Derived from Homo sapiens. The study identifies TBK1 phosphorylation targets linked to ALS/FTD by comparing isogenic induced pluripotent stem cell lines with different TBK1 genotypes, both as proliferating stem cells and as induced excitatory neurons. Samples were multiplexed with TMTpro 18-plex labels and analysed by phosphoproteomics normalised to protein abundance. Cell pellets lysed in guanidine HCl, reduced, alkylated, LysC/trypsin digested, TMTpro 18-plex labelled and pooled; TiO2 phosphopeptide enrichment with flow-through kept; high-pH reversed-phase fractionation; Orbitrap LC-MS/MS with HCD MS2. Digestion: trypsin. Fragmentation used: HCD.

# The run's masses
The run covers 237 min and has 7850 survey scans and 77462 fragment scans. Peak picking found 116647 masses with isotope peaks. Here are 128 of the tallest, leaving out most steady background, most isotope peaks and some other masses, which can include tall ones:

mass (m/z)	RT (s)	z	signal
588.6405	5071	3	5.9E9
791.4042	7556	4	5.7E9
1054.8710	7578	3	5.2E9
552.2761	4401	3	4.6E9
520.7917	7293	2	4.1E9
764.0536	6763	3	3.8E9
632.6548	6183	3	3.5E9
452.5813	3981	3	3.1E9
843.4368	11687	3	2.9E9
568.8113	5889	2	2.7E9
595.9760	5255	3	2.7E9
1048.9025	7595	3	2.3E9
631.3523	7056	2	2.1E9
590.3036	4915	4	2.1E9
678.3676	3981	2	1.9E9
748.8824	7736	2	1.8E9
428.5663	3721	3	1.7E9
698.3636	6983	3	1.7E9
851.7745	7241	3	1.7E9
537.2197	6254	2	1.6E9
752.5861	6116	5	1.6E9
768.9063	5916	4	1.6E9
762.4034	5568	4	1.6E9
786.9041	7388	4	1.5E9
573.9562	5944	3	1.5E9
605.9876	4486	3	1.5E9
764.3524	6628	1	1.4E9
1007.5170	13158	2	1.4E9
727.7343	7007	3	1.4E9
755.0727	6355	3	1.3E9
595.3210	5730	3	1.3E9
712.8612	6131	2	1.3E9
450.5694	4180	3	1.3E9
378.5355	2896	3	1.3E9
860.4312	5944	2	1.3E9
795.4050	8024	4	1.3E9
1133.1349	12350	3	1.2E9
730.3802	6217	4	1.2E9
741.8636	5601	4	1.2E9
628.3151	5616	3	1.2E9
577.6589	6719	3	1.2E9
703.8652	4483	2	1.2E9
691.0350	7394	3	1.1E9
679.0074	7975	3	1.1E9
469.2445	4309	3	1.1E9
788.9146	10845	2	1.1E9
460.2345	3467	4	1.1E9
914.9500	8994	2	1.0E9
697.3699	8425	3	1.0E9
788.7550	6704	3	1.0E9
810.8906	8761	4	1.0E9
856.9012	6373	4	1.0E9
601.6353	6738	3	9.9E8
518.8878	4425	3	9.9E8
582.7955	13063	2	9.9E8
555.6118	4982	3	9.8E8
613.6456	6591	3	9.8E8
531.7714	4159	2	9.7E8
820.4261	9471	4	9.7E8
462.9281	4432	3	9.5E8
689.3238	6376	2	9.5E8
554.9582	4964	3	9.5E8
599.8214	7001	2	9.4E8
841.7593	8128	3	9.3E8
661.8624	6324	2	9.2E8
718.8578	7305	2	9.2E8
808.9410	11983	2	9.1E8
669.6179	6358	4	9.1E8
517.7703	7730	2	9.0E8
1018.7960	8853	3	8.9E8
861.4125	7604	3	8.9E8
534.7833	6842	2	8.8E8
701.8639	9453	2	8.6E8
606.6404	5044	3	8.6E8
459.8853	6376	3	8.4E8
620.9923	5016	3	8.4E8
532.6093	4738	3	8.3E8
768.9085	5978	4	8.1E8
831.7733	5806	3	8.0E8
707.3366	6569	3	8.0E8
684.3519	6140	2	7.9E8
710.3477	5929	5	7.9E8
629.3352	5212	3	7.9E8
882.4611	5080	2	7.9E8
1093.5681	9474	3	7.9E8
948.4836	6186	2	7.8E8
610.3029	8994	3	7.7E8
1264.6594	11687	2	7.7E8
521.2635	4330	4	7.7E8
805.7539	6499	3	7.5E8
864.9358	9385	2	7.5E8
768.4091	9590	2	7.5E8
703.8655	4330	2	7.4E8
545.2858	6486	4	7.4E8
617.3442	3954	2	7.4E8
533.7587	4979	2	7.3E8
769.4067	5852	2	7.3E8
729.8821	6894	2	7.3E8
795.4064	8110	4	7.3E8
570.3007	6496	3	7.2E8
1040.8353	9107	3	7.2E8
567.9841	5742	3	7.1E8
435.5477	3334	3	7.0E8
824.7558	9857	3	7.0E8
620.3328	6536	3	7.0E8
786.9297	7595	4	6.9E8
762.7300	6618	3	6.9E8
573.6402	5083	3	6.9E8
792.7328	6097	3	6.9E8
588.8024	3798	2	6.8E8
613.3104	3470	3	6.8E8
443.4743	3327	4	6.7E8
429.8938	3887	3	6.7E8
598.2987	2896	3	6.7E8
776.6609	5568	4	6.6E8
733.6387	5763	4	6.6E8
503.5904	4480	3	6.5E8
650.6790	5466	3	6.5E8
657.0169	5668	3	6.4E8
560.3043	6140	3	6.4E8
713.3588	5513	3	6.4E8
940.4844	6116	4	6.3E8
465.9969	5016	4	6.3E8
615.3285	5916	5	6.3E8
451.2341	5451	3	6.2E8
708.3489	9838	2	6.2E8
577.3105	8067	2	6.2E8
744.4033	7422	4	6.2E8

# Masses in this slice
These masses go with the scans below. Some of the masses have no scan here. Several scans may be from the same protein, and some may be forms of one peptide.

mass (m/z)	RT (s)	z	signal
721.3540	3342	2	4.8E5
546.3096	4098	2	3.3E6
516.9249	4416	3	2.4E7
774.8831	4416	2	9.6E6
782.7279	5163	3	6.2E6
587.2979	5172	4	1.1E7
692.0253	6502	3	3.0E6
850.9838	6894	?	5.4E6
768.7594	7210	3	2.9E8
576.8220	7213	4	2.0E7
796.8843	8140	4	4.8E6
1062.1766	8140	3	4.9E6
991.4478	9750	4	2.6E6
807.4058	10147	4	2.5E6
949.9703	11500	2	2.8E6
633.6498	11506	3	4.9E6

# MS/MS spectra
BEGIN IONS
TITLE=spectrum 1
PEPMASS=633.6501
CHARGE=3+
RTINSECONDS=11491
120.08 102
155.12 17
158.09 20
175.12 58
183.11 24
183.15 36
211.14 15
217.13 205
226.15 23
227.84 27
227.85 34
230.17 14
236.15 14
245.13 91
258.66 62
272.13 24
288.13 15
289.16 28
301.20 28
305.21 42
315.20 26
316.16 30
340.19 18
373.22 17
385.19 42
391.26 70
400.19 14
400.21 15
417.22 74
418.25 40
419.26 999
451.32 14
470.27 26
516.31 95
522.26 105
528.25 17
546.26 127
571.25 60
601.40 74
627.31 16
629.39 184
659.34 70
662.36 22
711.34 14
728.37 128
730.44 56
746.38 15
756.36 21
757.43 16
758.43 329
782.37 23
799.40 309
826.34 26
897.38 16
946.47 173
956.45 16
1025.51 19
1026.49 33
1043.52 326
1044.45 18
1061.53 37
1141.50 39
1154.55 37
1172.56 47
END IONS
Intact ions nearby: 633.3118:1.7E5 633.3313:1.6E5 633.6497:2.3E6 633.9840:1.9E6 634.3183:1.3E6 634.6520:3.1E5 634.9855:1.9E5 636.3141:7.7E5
Fragment ions: b1+ (419.26) | b4+ (758.43) | y9-H3PO4+ (1043.52) | y7-H3PO4+ (799.40) | PF-CO internal (217.13) | b3+ (629.39) | y8-H3PO4+ (946.47) | y6-H3PO4+ (728.37) | y4+ (546.26) | y9-H3PO4++ (522.26) | Imm-F (120.08) | b2+ (516.31) | PF internal (245.13) | y3+ (417.22) | a3+ (601.40) | a1+ (391.26) | y5+ (659.34) | y9++ (571.25) | y1+ (175.12) | a4+ (730.44) | y10-H3PO4+ (1172.56) | tag ion (305.21) | y9+ (1141.50) | PL-CO internal (183.15) | PFA internal (316.16) | y2+ (289.16) | y6+ (826.34) | y2-NH3+ (272.13) | y1-NH3+ (158.09) | y8+ (1044.45) | PLE internal (340.19) | y4-H2O+ (528.25) | y7+ (897.38) | PL internal (211.14) | y7-H3PO4++ (400.21) | y3-NH3+ (400.19)
Top hit: [TMTpro]-NPLEPFAS[Phospho]LEQNR
Confidence: 99%

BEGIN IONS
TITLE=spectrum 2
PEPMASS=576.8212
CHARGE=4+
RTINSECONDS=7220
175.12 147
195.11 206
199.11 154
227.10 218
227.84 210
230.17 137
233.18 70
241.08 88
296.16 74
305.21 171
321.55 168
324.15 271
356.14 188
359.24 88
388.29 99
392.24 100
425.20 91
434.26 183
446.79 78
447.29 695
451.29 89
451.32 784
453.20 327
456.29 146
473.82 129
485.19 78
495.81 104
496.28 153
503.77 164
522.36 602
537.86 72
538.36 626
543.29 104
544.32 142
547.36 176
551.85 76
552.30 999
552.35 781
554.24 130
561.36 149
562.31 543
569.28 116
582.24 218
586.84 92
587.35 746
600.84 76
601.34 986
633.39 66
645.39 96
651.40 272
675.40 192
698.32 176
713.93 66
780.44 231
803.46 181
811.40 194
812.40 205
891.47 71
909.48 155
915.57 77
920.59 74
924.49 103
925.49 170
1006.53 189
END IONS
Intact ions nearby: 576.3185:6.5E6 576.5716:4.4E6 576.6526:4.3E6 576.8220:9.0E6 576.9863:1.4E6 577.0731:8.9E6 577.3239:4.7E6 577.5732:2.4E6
Fragment ions: y7++ (552.30) | b5++ (601.34) | y1+ (451.32) | b5-H3PO4++ (552.35) | b3-H3PO4++ (447.29) | y2+ (522.36) | PPEE internal (453.20) | y3+ (651.40) | PPE internal (324.15) | y4+ (780.44) | PE internal (227.10) | PPEEE internal (582.24) | PP internal (195.11) | y6+ (1006.53) | PEE internal (356.14) | tag ion (305.21) | y6++ (503.77) | y5+ (909.48) | PE-CO internal (199.11) | b3++ (496.28) | b4-H3PO4++ (495.81) | y7-H2O++ (543.29) | b1+ (392.24) | PEEE internal (485.19) | y5-H2O+ (891.47) | y3-H2O+ (633.39) | b8-H3PO4++ (713.93)
Top hit: [TMTpro]-SK[TMTpro]S[Phospho]PLPPEEEAK[TMTpro]
Confidence: 98%
Another precursor seems to contribute: [TMTpro]-EQLQLLEEQHR/3 at m/z 576.32, with y1+ (175.12) | b2+ (562.31) | y4+ (569.28) | b3+ (675.40) | y5+ (698.32) | b4+ (803.46) | y6+ (811.40) | y7+ (924.49)

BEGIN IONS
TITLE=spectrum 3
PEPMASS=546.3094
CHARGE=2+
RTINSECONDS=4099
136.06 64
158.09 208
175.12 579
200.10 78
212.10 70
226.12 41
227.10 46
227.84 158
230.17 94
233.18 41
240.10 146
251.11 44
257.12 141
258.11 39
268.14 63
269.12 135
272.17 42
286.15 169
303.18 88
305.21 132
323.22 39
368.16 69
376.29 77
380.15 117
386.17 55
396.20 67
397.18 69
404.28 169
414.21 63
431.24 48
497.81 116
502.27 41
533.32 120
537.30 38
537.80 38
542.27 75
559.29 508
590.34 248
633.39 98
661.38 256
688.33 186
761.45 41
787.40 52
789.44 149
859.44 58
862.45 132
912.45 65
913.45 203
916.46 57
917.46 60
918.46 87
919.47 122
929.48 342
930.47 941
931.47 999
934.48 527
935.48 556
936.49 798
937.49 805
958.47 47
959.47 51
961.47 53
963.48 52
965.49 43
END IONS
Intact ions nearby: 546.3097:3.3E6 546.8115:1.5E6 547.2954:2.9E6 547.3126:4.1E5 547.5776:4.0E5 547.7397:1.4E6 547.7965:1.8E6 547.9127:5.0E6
Fragment ions: y1+ (175.12) | y5+ (559.29) | b4+ (661.38) | b3+ (590.34) | y1-NH3+ (158.09) | y6+ (688.33) | y2-NH3+ (286.15) | b1+ (404.28) | b5+ (789.44) | EGA-H2O internal (240.10) | GAQ internal (257.12) | tag ion (305.21) | b2+ (533.32) | a4+ (633.39) | y2+ (303.18) | a1+ (376.29) | y5-NH3+ (542.27) | y3-NH3+ (414.21) | EGAQ internal (386.17) | y3+ (431.24) | y4+ (502.27) | a5+ (761.45) | EGA internal (258.11) | precursor-NH3++ (537.80) | precursor-H2O++ (537.30)
Top hit: [TMTpro]-VEGAQQR
Confidence: 99%

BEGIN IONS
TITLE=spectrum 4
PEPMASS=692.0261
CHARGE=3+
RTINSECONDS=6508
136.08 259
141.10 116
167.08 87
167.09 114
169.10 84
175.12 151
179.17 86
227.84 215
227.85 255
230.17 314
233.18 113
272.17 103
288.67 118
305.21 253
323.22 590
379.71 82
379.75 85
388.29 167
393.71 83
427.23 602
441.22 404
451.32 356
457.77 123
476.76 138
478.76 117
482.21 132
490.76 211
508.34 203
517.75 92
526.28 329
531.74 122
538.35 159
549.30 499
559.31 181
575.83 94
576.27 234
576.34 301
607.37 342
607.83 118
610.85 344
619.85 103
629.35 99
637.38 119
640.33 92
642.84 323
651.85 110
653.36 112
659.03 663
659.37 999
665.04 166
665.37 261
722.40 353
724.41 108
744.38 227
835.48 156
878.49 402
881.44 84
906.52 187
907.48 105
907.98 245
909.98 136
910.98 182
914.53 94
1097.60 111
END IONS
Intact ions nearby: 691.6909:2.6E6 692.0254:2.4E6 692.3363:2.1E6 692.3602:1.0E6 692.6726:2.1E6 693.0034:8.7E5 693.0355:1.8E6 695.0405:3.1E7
Fragment ions: precursor-H3PO4+++ iso1 (659.37) | precursor-H3PO4+++ (659.03) | b7-H3PO4++ (549.30) | y6+ (878.49) | y1+ (451.32) | b2+ (576.34) | tag ion (305.21) | y2+ (508.34) | b2-NH3+ (559.31) | b5++ (457.77) | y3+ (637.38) | b2++ (288.67) | b7-H3PO4+ (1097.60) | y10-H3PO4++ (651.85) | y4+ (724.41) | b5+ (914.53)
Top hit: [TMTpro]-RDPLQNS[Phospho]PGSEGK[TMTpro] with an M+1 precursor
Confidence: 99%

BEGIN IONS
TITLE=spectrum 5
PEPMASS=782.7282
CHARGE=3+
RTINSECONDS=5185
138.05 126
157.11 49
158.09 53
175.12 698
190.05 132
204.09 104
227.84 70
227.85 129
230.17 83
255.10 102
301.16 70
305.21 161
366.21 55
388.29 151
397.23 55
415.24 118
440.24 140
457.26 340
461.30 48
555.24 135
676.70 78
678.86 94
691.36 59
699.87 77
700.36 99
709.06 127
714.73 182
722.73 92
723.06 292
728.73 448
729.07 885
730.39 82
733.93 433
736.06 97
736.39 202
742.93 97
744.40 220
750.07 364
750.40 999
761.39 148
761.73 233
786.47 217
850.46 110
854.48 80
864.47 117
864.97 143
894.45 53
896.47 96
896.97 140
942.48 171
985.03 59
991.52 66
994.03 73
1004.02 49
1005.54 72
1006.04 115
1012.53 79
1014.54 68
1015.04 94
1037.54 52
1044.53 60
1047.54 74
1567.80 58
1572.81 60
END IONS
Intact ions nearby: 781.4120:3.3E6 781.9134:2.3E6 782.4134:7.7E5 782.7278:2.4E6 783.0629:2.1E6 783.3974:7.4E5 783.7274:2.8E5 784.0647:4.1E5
Fragment ions: y1+ (175.12) | precursor-H3PO4+++ (750.07) | y4-H3PO4+ (457.26) | precursor-CH4SO+++ iso1 (761.73) | b4-CH4SO+ (786.47) | tag ion (305.21) | precursor-CH4SO+++ (761.39) | b13++ iso1 (896.97) | y4+ (555.24) | b1+ (190.05) | y15-H2O++ iso1 (1006.04) | b4+ (850.46) | b2-CH4SO+ (255.10) | y13-H3PO4++ iso1 (700.36) | b13++ (896.47) | y15++ iso1 (1015.04) | y15+++ (676.70) | y13-H3PO4++ (699.87) | y15-H2O++ (1005.54) | y15++ (1014.54) | y8-H3PO4+ (894.45) | y1-NH3+ (158.09) | b16-H3PO4++ (1037.54) | y1-H2O+ (157.11)
Top hit: [Acetyl]-M[Oxidation]EVK[TMTpro]PPPGRPQPDS[Phospho]GRR
Confidence: 90%

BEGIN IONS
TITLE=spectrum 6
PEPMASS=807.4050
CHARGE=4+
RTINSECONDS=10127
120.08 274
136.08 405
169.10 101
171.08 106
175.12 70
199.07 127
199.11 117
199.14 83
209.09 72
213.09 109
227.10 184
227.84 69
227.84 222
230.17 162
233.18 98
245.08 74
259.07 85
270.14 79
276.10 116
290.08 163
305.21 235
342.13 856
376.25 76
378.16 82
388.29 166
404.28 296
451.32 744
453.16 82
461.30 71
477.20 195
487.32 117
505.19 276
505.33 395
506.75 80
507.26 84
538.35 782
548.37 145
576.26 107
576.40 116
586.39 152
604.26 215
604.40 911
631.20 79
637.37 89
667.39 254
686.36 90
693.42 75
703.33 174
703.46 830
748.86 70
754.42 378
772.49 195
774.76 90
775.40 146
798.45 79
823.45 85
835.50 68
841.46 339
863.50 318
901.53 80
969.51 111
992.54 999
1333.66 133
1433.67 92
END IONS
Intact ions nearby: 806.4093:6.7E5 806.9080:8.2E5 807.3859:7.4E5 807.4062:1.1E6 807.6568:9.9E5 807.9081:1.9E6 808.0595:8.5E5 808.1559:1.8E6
Fragment ions: b6+ (992.54) | b3+ (604.40) | PED internal (342.13) | b4+ (703.46) | y2+ (538.35) | y1+ (451.32) | Imm-Y (136.08) | b2+ (505.33) | y4+ (754.42) | y5+ (841.46) | b5+ (863.50) | b1+ (404.28) | PEDY internal (505.19) | y3+ (667.39) | tag ion (305.21) | PEDYV internal (604.26) | EP internal (227.10) | PEDYVV internal (703.33) | C[Carbamidomethyl]E internal (290.08) | b3-H2O+ (586.39) | b9+ (1333.66) | EP-CO internal (199.11) | b2-H2O+ (487.32) | M[Oxidation]Q internal (276.10) | a3+ (576.40) | y6+ (969.51) | y10+ (1433.67) | y5-H2O+ (823.45) | VV internal (199.14) | DYV internal (378.16) | ED internal (245.08) | EP-H2O internal (209.09) | a5+ (835.50)
Top hit: [TMTpro]-VTVVC[Carbamidomethyl]EPEDYVVVSTEM[Oxidation]QSSESK[TMTpro]
Confidence: 99%

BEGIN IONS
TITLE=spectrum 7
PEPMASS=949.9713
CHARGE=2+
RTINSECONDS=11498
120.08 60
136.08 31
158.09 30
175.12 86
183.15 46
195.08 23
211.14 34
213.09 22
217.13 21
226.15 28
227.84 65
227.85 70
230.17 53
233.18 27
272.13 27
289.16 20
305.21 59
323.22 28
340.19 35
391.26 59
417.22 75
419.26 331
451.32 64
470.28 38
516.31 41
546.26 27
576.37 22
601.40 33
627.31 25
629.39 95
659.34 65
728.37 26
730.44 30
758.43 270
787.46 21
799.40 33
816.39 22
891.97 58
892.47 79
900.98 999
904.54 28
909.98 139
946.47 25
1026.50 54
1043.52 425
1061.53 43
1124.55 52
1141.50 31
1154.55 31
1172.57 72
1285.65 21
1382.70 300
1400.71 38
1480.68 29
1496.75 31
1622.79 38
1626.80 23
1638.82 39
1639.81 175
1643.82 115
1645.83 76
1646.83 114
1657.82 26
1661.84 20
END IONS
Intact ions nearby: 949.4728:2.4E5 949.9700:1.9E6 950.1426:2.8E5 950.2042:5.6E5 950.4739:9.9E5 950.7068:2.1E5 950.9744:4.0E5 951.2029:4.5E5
Same neutral mass as scan 1, at another charge and at about the same time. Recurring here: that scan's b3+, b4+, y1+, y2+, y3+, y4+, y5+ and y9+.
Fragment ions: precursor-H3PO4++ (900.98) | y9-H3PO4+ (1043.52) | b1+ (419.26) | y12-H3PO4+ (1382.70) | b4+ (758.43) | b3+ (629.39) | y1+ (175.12) | y3+ (417.22) | y10-H3PO4+ (1172.57) | y5+ (659.34) | Imm-F (120.08) | a1+ (391.26) | tag ion (305.21) | PL-CO internal (183.15) | b2+ (516.31) | PLE internal (340.19) | PL internal (211.14) | y7-H3PO4+ (799.40) | a3+ (601.40) | y9+ (1141.50) | a4+ (730.44) | y1-NH3+ (158.09) | y12+ (1480.68) | y4+ (546.26) | y2-NH3+ (272.13) | y6-H3PO4+ (728.37) | y8-H3PO4+ (946.47) | y11-H3PO4+ (1285.65) | y2+ (289.16)
Top hit: [TMTpro]-NPLEPFAS[Phospho]LEQNR
Confidence: 99%

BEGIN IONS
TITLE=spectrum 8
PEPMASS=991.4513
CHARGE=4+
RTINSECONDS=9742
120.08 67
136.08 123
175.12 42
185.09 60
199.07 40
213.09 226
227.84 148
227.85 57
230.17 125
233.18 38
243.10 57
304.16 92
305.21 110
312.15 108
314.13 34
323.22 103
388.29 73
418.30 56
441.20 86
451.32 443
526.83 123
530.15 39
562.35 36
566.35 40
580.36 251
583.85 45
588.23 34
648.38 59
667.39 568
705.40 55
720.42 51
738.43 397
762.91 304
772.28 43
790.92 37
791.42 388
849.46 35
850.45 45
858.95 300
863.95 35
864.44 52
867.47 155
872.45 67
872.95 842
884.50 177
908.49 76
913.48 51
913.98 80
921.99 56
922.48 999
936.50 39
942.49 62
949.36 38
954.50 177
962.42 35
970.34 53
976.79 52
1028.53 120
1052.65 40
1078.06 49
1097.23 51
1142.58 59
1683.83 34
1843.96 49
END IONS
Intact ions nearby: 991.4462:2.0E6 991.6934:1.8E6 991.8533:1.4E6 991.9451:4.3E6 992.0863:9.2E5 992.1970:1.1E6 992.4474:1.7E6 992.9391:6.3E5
Fragment ions: b11++ (922.48) | b10++ (872.95) | y3+ (667.39) | y1+ (451.32) | y4+ (738.43) | b9++ (791.42) | b8++ (762.91) | y2+ (580.36) | PD internal (213.09) | y6+ (954.50) | y5+ (867.47) | Imm-Y (136.08) | b4++ (526.83) | b13++ (1028.53) | tag ion (305.21) | VPD internal (312.15) | PDVE internal (441.20) | b11-NH3++ (913.98) | PD-CO internal (185.09) | b6++ (648.38) | b15++ (1142.58) | b1+ (418.30) | b7++ (705.40) | b10-NH3++ (864.44) | b11-H2O++ (913.48) | y4-H2O+ (720.42) | b14++ (1078.06) | b11+ (1843.96) | y5-NH3+ (850.45) | b5++ (583.85) | b4+ (1052.65) | y6-H2O+ (936.50) | y2-H2O+ (562.35) | y5-H2O+ (849.46) | b10-H2O++ (863.95) | PDVEM[Oxidation] internal (588.23)
Top hit: [TMTpro]-LK[TMTpro]SDNENDGYVPDVEM[Oxidation]S[Phospho]DS[Phospho]ESEASEK[TMTpro]
Confidence: 85%

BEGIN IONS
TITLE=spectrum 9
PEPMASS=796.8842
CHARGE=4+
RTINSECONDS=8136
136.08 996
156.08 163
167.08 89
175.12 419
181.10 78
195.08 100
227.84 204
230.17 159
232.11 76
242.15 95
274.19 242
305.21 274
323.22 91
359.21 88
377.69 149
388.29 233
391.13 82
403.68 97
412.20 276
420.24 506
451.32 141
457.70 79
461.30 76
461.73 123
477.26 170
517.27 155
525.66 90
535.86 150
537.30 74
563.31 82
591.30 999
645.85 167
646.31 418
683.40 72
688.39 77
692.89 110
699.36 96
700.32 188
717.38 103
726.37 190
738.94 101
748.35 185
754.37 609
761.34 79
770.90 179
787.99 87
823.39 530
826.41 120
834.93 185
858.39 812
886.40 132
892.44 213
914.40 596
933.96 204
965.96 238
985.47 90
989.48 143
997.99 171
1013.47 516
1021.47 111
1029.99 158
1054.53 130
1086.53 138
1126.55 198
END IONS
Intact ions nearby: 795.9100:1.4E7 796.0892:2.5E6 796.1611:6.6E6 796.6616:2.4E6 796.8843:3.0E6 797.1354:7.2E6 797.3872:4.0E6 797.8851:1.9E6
Fragment ions: b3+ (591.30) | Imm-Y (136.08) | y7+ (858.39) | b4+ (754.37) | b5+ (914.40) | b6+ (1013.47) | b1+ (420.24) | y1+ (175.12) | y5+ (646.31) | tag ion (305.21) | y2+ (274.19) | y13++ (965.96) | y12++ (892.44) | y13-CH4SO++ (933.96) | b7+ (1126.55) | a4+ (726.37) | y11++ (834.93) | y10++ (770.90) | y14-CH4SO++ (997.99) | b2+ (477.26) | y8++ (645.85) | y14++ (1029.99) | y4+ (517.27) | y15++ (1086.53) | a5+ (886.40) | y15-CH4SO++ (1054.53) | y11-NH3++ (826.41) | y14-NH3++ (1021.47) | LQ internal (242.15) | a6+ (985.47) | QM[Oxidation]D internal (391.13) | a3+ (563.31) | y6+ (761.34) | SYK[TMTpro] internal (683.40)
Top hit: [TMTpro]-N[Deamidated]GNYC[Carbamidomethyl]VLQM[Oxidation]DQSYK[TMTpro]PDENEVR
Confidence: 99%

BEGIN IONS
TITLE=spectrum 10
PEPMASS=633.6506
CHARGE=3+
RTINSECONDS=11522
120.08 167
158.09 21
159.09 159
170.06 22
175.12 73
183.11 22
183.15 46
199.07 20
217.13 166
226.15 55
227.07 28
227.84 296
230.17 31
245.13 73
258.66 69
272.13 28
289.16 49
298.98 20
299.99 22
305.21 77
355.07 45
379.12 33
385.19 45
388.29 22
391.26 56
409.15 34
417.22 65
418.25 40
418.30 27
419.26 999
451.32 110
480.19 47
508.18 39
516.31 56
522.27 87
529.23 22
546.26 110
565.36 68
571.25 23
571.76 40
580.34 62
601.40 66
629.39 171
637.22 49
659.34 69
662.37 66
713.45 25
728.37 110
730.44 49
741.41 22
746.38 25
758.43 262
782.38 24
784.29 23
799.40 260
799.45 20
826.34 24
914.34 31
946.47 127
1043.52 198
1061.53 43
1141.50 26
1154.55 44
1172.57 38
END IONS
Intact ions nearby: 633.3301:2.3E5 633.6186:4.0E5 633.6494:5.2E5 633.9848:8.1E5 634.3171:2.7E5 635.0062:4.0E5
Same precursor as scan 1. Shared peaks include scan 1's y1+, y2+, y3+, y4+, y5+, y6+, y9+ and y9++.
Fragment ions: b1+ (419.26) | b4+ (758.43) | y7-H3PO4+ (799.40) | y9-H3PO4+ (1043.52) | b3+ (629.39) | Imm-F (120.08) | PF-CO internal (217.13) | y8-H3PO4+ (946.47) | y4+ (546.26) | y6-H3PO4+ (728.37) | y9-H3PO4++ (522.27) | tag ion (305.21) | y1+ (175.12) | PF internal (245.13) | y5+ (659.34) | a3+ (601.40) | y3+ (417.22) | b2+ (516.31) | a1+ (391.26) | y2+ (289.16) | a4+ (730.44) | y10-H3PO4+ (1172.57) | y2-NH3+ (272.13) | y9+ (1141.50) | y6+ (826.34) | y9++ (571.25) | y4-NH3+ (529.23) | b4-NH3+ (741.41) | y1-NH3+ (158.09)
Top hit: [TMTpro]-NPLEPFAS[Phospho]LEQNR
Confidence: 99%

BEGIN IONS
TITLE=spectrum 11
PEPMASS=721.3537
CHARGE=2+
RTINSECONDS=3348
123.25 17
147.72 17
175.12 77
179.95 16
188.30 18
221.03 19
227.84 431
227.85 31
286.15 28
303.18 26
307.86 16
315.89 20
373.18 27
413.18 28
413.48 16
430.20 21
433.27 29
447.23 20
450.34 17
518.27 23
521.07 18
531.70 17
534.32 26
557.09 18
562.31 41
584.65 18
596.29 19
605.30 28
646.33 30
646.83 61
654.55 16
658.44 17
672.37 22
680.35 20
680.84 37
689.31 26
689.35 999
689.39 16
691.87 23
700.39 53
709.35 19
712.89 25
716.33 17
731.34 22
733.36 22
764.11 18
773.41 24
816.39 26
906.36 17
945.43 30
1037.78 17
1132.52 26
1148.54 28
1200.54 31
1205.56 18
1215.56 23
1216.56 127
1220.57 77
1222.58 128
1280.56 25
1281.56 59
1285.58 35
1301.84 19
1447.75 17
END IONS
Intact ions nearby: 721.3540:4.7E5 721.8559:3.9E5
Fragment ions: precursor-CH4SO++ (689.35) | y1+ (175.12) | b2+ (562.31) | y9-CH4SO+ (945.43) | b1+ (433.27) | y2-NH3+ (286.15) | y6+ (605.30) | y3-NH3+ (373.18) | y2+ (303.18) | a2+ (534.32) | y8-CH4SO+ (816.39) | b4-CH4SO+ (773.41) | y5+ (518.27) | y7+ (733.36) | y4-NH3+ (430.20) | y4+ (447.23) | b3+ (709.35) | y7-NH3+ (716.33)
Top hit: [TMTpro]-QEM[Oxidation]QSAGSQR
Confidence: 90%

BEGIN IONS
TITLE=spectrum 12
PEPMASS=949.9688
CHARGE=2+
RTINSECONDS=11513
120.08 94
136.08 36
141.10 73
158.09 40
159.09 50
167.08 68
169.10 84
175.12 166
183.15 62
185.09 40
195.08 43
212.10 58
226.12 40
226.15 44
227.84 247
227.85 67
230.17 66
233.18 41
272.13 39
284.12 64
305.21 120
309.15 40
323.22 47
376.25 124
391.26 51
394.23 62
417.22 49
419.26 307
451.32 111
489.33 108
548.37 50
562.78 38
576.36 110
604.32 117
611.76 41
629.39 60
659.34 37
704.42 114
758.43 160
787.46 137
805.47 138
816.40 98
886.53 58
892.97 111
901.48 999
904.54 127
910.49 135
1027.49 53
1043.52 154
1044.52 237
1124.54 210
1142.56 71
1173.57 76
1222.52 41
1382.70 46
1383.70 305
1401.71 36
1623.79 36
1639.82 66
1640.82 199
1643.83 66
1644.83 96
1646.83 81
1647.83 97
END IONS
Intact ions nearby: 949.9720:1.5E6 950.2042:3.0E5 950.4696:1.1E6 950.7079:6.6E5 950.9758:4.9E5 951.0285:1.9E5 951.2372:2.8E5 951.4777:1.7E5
Same precursor as scan 7 and at about the same time. Recurring here: scan 7's b1+, b3+, b4+, y1+, y3+ and y5+.
Fragment ions: b1+ (419.26) | y1+ (175.12) | b4+ (758.43) | y9-H3PO4+ (1043.52) | tag ion (305.21) | Imm-F (120.08) | b3+ (629.39) | a1+ (391.26) | y3+ (417.22) | y12-H3PO4+ (1382.70) | y1-NH3+ (158.09) | y2-NH3+ (272.13) | y5+ (659.34)
Top hit: [TMTpro]-NPLEPFAS[Phospho]LEQNR
Confidence: 99%

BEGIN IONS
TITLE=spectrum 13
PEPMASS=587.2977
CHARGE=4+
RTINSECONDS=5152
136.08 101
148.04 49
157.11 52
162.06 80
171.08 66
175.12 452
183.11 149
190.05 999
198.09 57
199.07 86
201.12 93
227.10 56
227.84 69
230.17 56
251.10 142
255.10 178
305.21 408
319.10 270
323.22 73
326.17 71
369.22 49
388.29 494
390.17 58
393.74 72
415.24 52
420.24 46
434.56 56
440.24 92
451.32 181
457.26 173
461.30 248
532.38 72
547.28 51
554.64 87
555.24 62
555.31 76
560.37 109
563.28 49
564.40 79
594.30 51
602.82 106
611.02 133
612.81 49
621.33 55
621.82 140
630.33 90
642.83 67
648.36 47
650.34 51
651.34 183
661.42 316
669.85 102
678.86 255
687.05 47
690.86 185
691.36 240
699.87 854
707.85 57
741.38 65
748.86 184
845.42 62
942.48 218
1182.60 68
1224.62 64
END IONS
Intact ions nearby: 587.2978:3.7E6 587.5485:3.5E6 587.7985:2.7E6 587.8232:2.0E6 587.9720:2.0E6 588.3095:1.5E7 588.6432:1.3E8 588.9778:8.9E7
The same neutral mass as scan 5, in a different charge state. The peaks in common include scan 5's b1+, y1+ and y4+.
Fragment ions: b1+ (190.05) | y13-H3PO4++ (699.87) | y1+ (175.12) | tag ion (305.21) | EVK[TMTpro] internal (661.42) | b2+ (319.10) | y13++ (748.86) | y12-H3PO4++ (651.34) | b2-CH4SO+ (255.10) | y4-H3PO4+ (457.26) | y11-H3PO4++ (602.82) | a1+ (162.06) | y4+ (555.24) | a3+ (390.17) | y1-H2O+ (157.11)
Top hit: [Acetyl]-M[Oxidation]EVK[TMTpro]PPPGRPQPDS[Phospho]GRR
Confidence: 90%

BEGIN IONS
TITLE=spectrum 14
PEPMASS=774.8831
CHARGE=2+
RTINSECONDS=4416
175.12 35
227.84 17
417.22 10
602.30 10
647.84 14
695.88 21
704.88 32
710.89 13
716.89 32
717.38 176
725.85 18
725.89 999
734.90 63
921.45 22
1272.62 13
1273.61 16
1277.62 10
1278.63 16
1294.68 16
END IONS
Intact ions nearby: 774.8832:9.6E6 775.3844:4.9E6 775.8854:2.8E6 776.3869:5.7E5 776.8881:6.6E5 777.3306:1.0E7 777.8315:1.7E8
Fragment ions: precursor-H3PO4++ (725.89) | y1+ (175.12) | y9+ (921.45) | y4+ (417.22)
Top hit: [TMTpro]-S[Phospho]RGQGYVGGQR
Confidence: 90%

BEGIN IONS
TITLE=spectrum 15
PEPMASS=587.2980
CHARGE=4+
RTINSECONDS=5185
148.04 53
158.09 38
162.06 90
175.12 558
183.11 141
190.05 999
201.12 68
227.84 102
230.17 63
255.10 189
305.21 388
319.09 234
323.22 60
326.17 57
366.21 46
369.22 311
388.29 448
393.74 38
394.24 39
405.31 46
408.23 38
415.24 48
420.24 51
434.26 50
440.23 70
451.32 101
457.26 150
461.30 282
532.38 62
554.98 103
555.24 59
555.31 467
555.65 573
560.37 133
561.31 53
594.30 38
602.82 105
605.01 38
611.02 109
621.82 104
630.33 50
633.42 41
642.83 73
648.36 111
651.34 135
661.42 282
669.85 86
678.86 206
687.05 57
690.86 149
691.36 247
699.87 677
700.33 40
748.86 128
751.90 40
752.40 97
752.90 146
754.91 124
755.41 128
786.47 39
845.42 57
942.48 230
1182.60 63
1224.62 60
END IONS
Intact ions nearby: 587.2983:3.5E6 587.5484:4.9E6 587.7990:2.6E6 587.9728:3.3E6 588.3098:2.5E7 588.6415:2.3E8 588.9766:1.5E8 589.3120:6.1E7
The same neutral mass as scan 5, at another charge and at about the same time. The peaks in common include scan 5's b1+, y1+ and y4+.
Fragment ions: b1+ (190.05) | y13-H3PO4++ (699.87) | y1+ (175.12) | tag ion (305.21) | EVK[TMTpro] internal (661.42) | b2+ (319.09) | b2-CH4SO+ (255.10) | y4-H3PO4+ (457.26) | y12-H3PO4++ (651.34) | y13++ (748.86) | y11-H3PO4++ (602.82) | a1+ (162.06) | y4+ (555.24) | y12++ (700.33) | b4-CH4SO+ (786.47) | PPGR internal (408.23) | y1-NH3+ (158.09)
Top hit: [Acetyl]-M[Oxidation]EVK[TMTpro]PPPGRPQPDS[Phospho]GRR
Confidence: 90%

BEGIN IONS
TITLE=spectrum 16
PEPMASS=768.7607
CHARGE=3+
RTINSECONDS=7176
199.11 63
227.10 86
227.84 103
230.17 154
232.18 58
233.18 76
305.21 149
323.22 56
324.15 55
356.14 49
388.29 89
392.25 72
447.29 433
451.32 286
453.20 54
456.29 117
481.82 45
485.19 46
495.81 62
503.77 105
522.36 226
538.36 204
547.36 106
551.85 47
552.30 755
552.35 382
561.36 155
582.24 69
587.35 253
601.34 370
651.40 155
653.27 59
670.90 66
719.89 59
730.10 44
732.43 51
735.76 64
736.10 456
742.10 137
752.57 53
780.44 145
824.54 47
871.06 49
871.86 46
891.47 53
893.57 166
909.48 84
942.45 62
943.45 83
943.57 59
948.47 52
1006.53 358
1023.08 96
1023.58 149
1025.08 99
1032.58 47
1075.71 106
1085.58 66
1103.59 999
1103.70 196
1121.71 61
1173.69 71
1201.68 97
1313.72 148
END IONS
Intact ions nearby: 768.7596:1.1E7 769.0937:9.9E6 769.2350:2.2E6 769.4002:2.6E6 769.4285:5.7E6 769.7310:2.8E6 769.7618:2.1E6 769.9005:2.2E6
The same neutral mass as scan 2, at another charge. Shared peaks include that scan's y1+, y2+, y3+, y4+, y5+, y6+, y6++ and y7++.
Fragment ions: y7+ (1103.59) | y7++ (552.30) | precursor-H3PO4+++ (736.10) | b3-H3PO4++ (447.29) | b5-H3PO4++ (552.35) | b5++ (601.34) | y6+ (1006.53) | y1+ (451.32) | y2+ (522.36) | b5-H3PO4+ (1103.70) | b3-H3PO4+ (893.57) | y3+ (651.40) | tag ion (305.21) | y9+ (1313.72) | y4+ (780.44) | y6++ (503.77) | b5+ (1201.68) | PE internal (227.10) | y5+ (909.48) | b1+ (392.25) | a5+ (1173.69) | PPEEE internal (582.24) | y7-H2O+ (1085.58) | PE-CO internal (199.11) | b4-H3PO4++ (495.81) | PPEEEA internal (653.27) | PPE internal (324.15) | PPEE internal (453.20) | y5-H2O+ (891.47) | PEE internal (356.14) | b2+ (824.54) | PEEE internal (485.19)
Top hit: [TMTpro]-SK[TMTpro]S[Phospho]PLPPEEEAK[TMTpro]
Confidence: 99%

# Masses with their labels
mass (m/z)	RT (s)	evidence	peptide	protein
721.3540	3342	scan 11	[TMTpro]-QEM[Oxidation]QSAGSQR	HNRNPA3
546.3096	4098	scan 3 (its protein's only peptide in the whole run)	[TMTpro]-VEGAQQR	TMEM9 (rests on one peptide)
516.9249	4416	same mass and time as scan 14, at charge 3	[TMTpro]-S[Phospho]RGQGYVGGQR	HNRNPUL2
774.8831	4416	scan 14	[TMTpro]-S[Phospho]RGQGYVGGQR	HNRNPUL2
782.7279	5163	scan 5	[Acetyl]-M[Oxidation]EVK[TMTpro]PPPGRPQPDS[Phospho]GRR	HNRNPA3
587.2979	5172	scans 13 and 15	[Acetyl]-M[Oxidation]EVK[TMTpro]PPPGRPQPDS[Phospho]GRR	HNRNPA3
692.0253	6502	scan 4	[TMTpro]-RDPLQNS[Phospho]PGSEGK[TMTpro] with an M+1 precursor	JADE1
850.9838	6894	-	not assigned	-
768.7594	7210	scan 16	[TMTpro]-SK[TMTpro]S[Phospho]PLPPEEEAK[TMTpro]	HNRNPUL2
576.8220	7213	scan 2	[TMTpro]-SK[TMTpro]S[Phospho]PLPPEEEAK[TMTpro]	HNRNPUL2
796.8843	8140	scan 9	[TMTpro]-N[Deamidated]GNYC[Carbamidomethyl]VLQM[Oxidation]DQSYK[TMTpro]PDENEVR	ATIC
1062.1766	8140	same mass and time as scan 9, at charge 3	[TMTpro]-N[Deamidated]GNYC[Carbamidomethyl]VLQM[Oxidation]DQSYK[TMTpro]PDENEVR	ATIC
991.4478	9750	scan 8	[TMTpro]-LK[TMTpro]SDNENDGYVPDVEM[Oxidation]S[Phospho]DS[Phospho]ESEASEK[TMTpro]	JADE1
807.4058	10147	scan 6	[TMTpro]-VTVVC[Carbamidomethyl]EPEDYVVVSTEM[Oxidation]QSSESK[TMTpro]	ATIC
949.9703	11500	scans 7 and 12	[TMTpro]-NPLEPFAS[Phospho]LEQNR	JADE1
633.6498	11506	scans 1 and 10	[TMTpro]-NPLEPFAS[Phospho]LEQNR	JADE1

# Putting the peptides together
- Scans 1, 4, 7, 8, 10 and 12: 3 peptides of Protein Jade-1 (JADE1, Q6IE81). These scans cover residues 395-407, 597-609 and 794-819 of its 842 residues.
- Scans 2, 14 and 16: 2 peptides of Heterogeneous nuclear ribonucleoprotein U-like protein 2 (HNRNPUL2, Q1KMD3). These scans cover residues 226-237 and 655-665 of its 747 residues.
- Scans 5, 11, 13 and 15: 2 peptides of Heterogeneous nuclear ribonucleoprotein A3 (HNRNPA3, P51991). These scans cover residues 1-17 and 205-214 of its 378 residues.
- Scans 6 and 9: 2 peptides of Bifunctional purine biosynthesis protein ATIC (ATIC, P31939). These scans cover residues 142-164 and 359-379 of its 592 residues.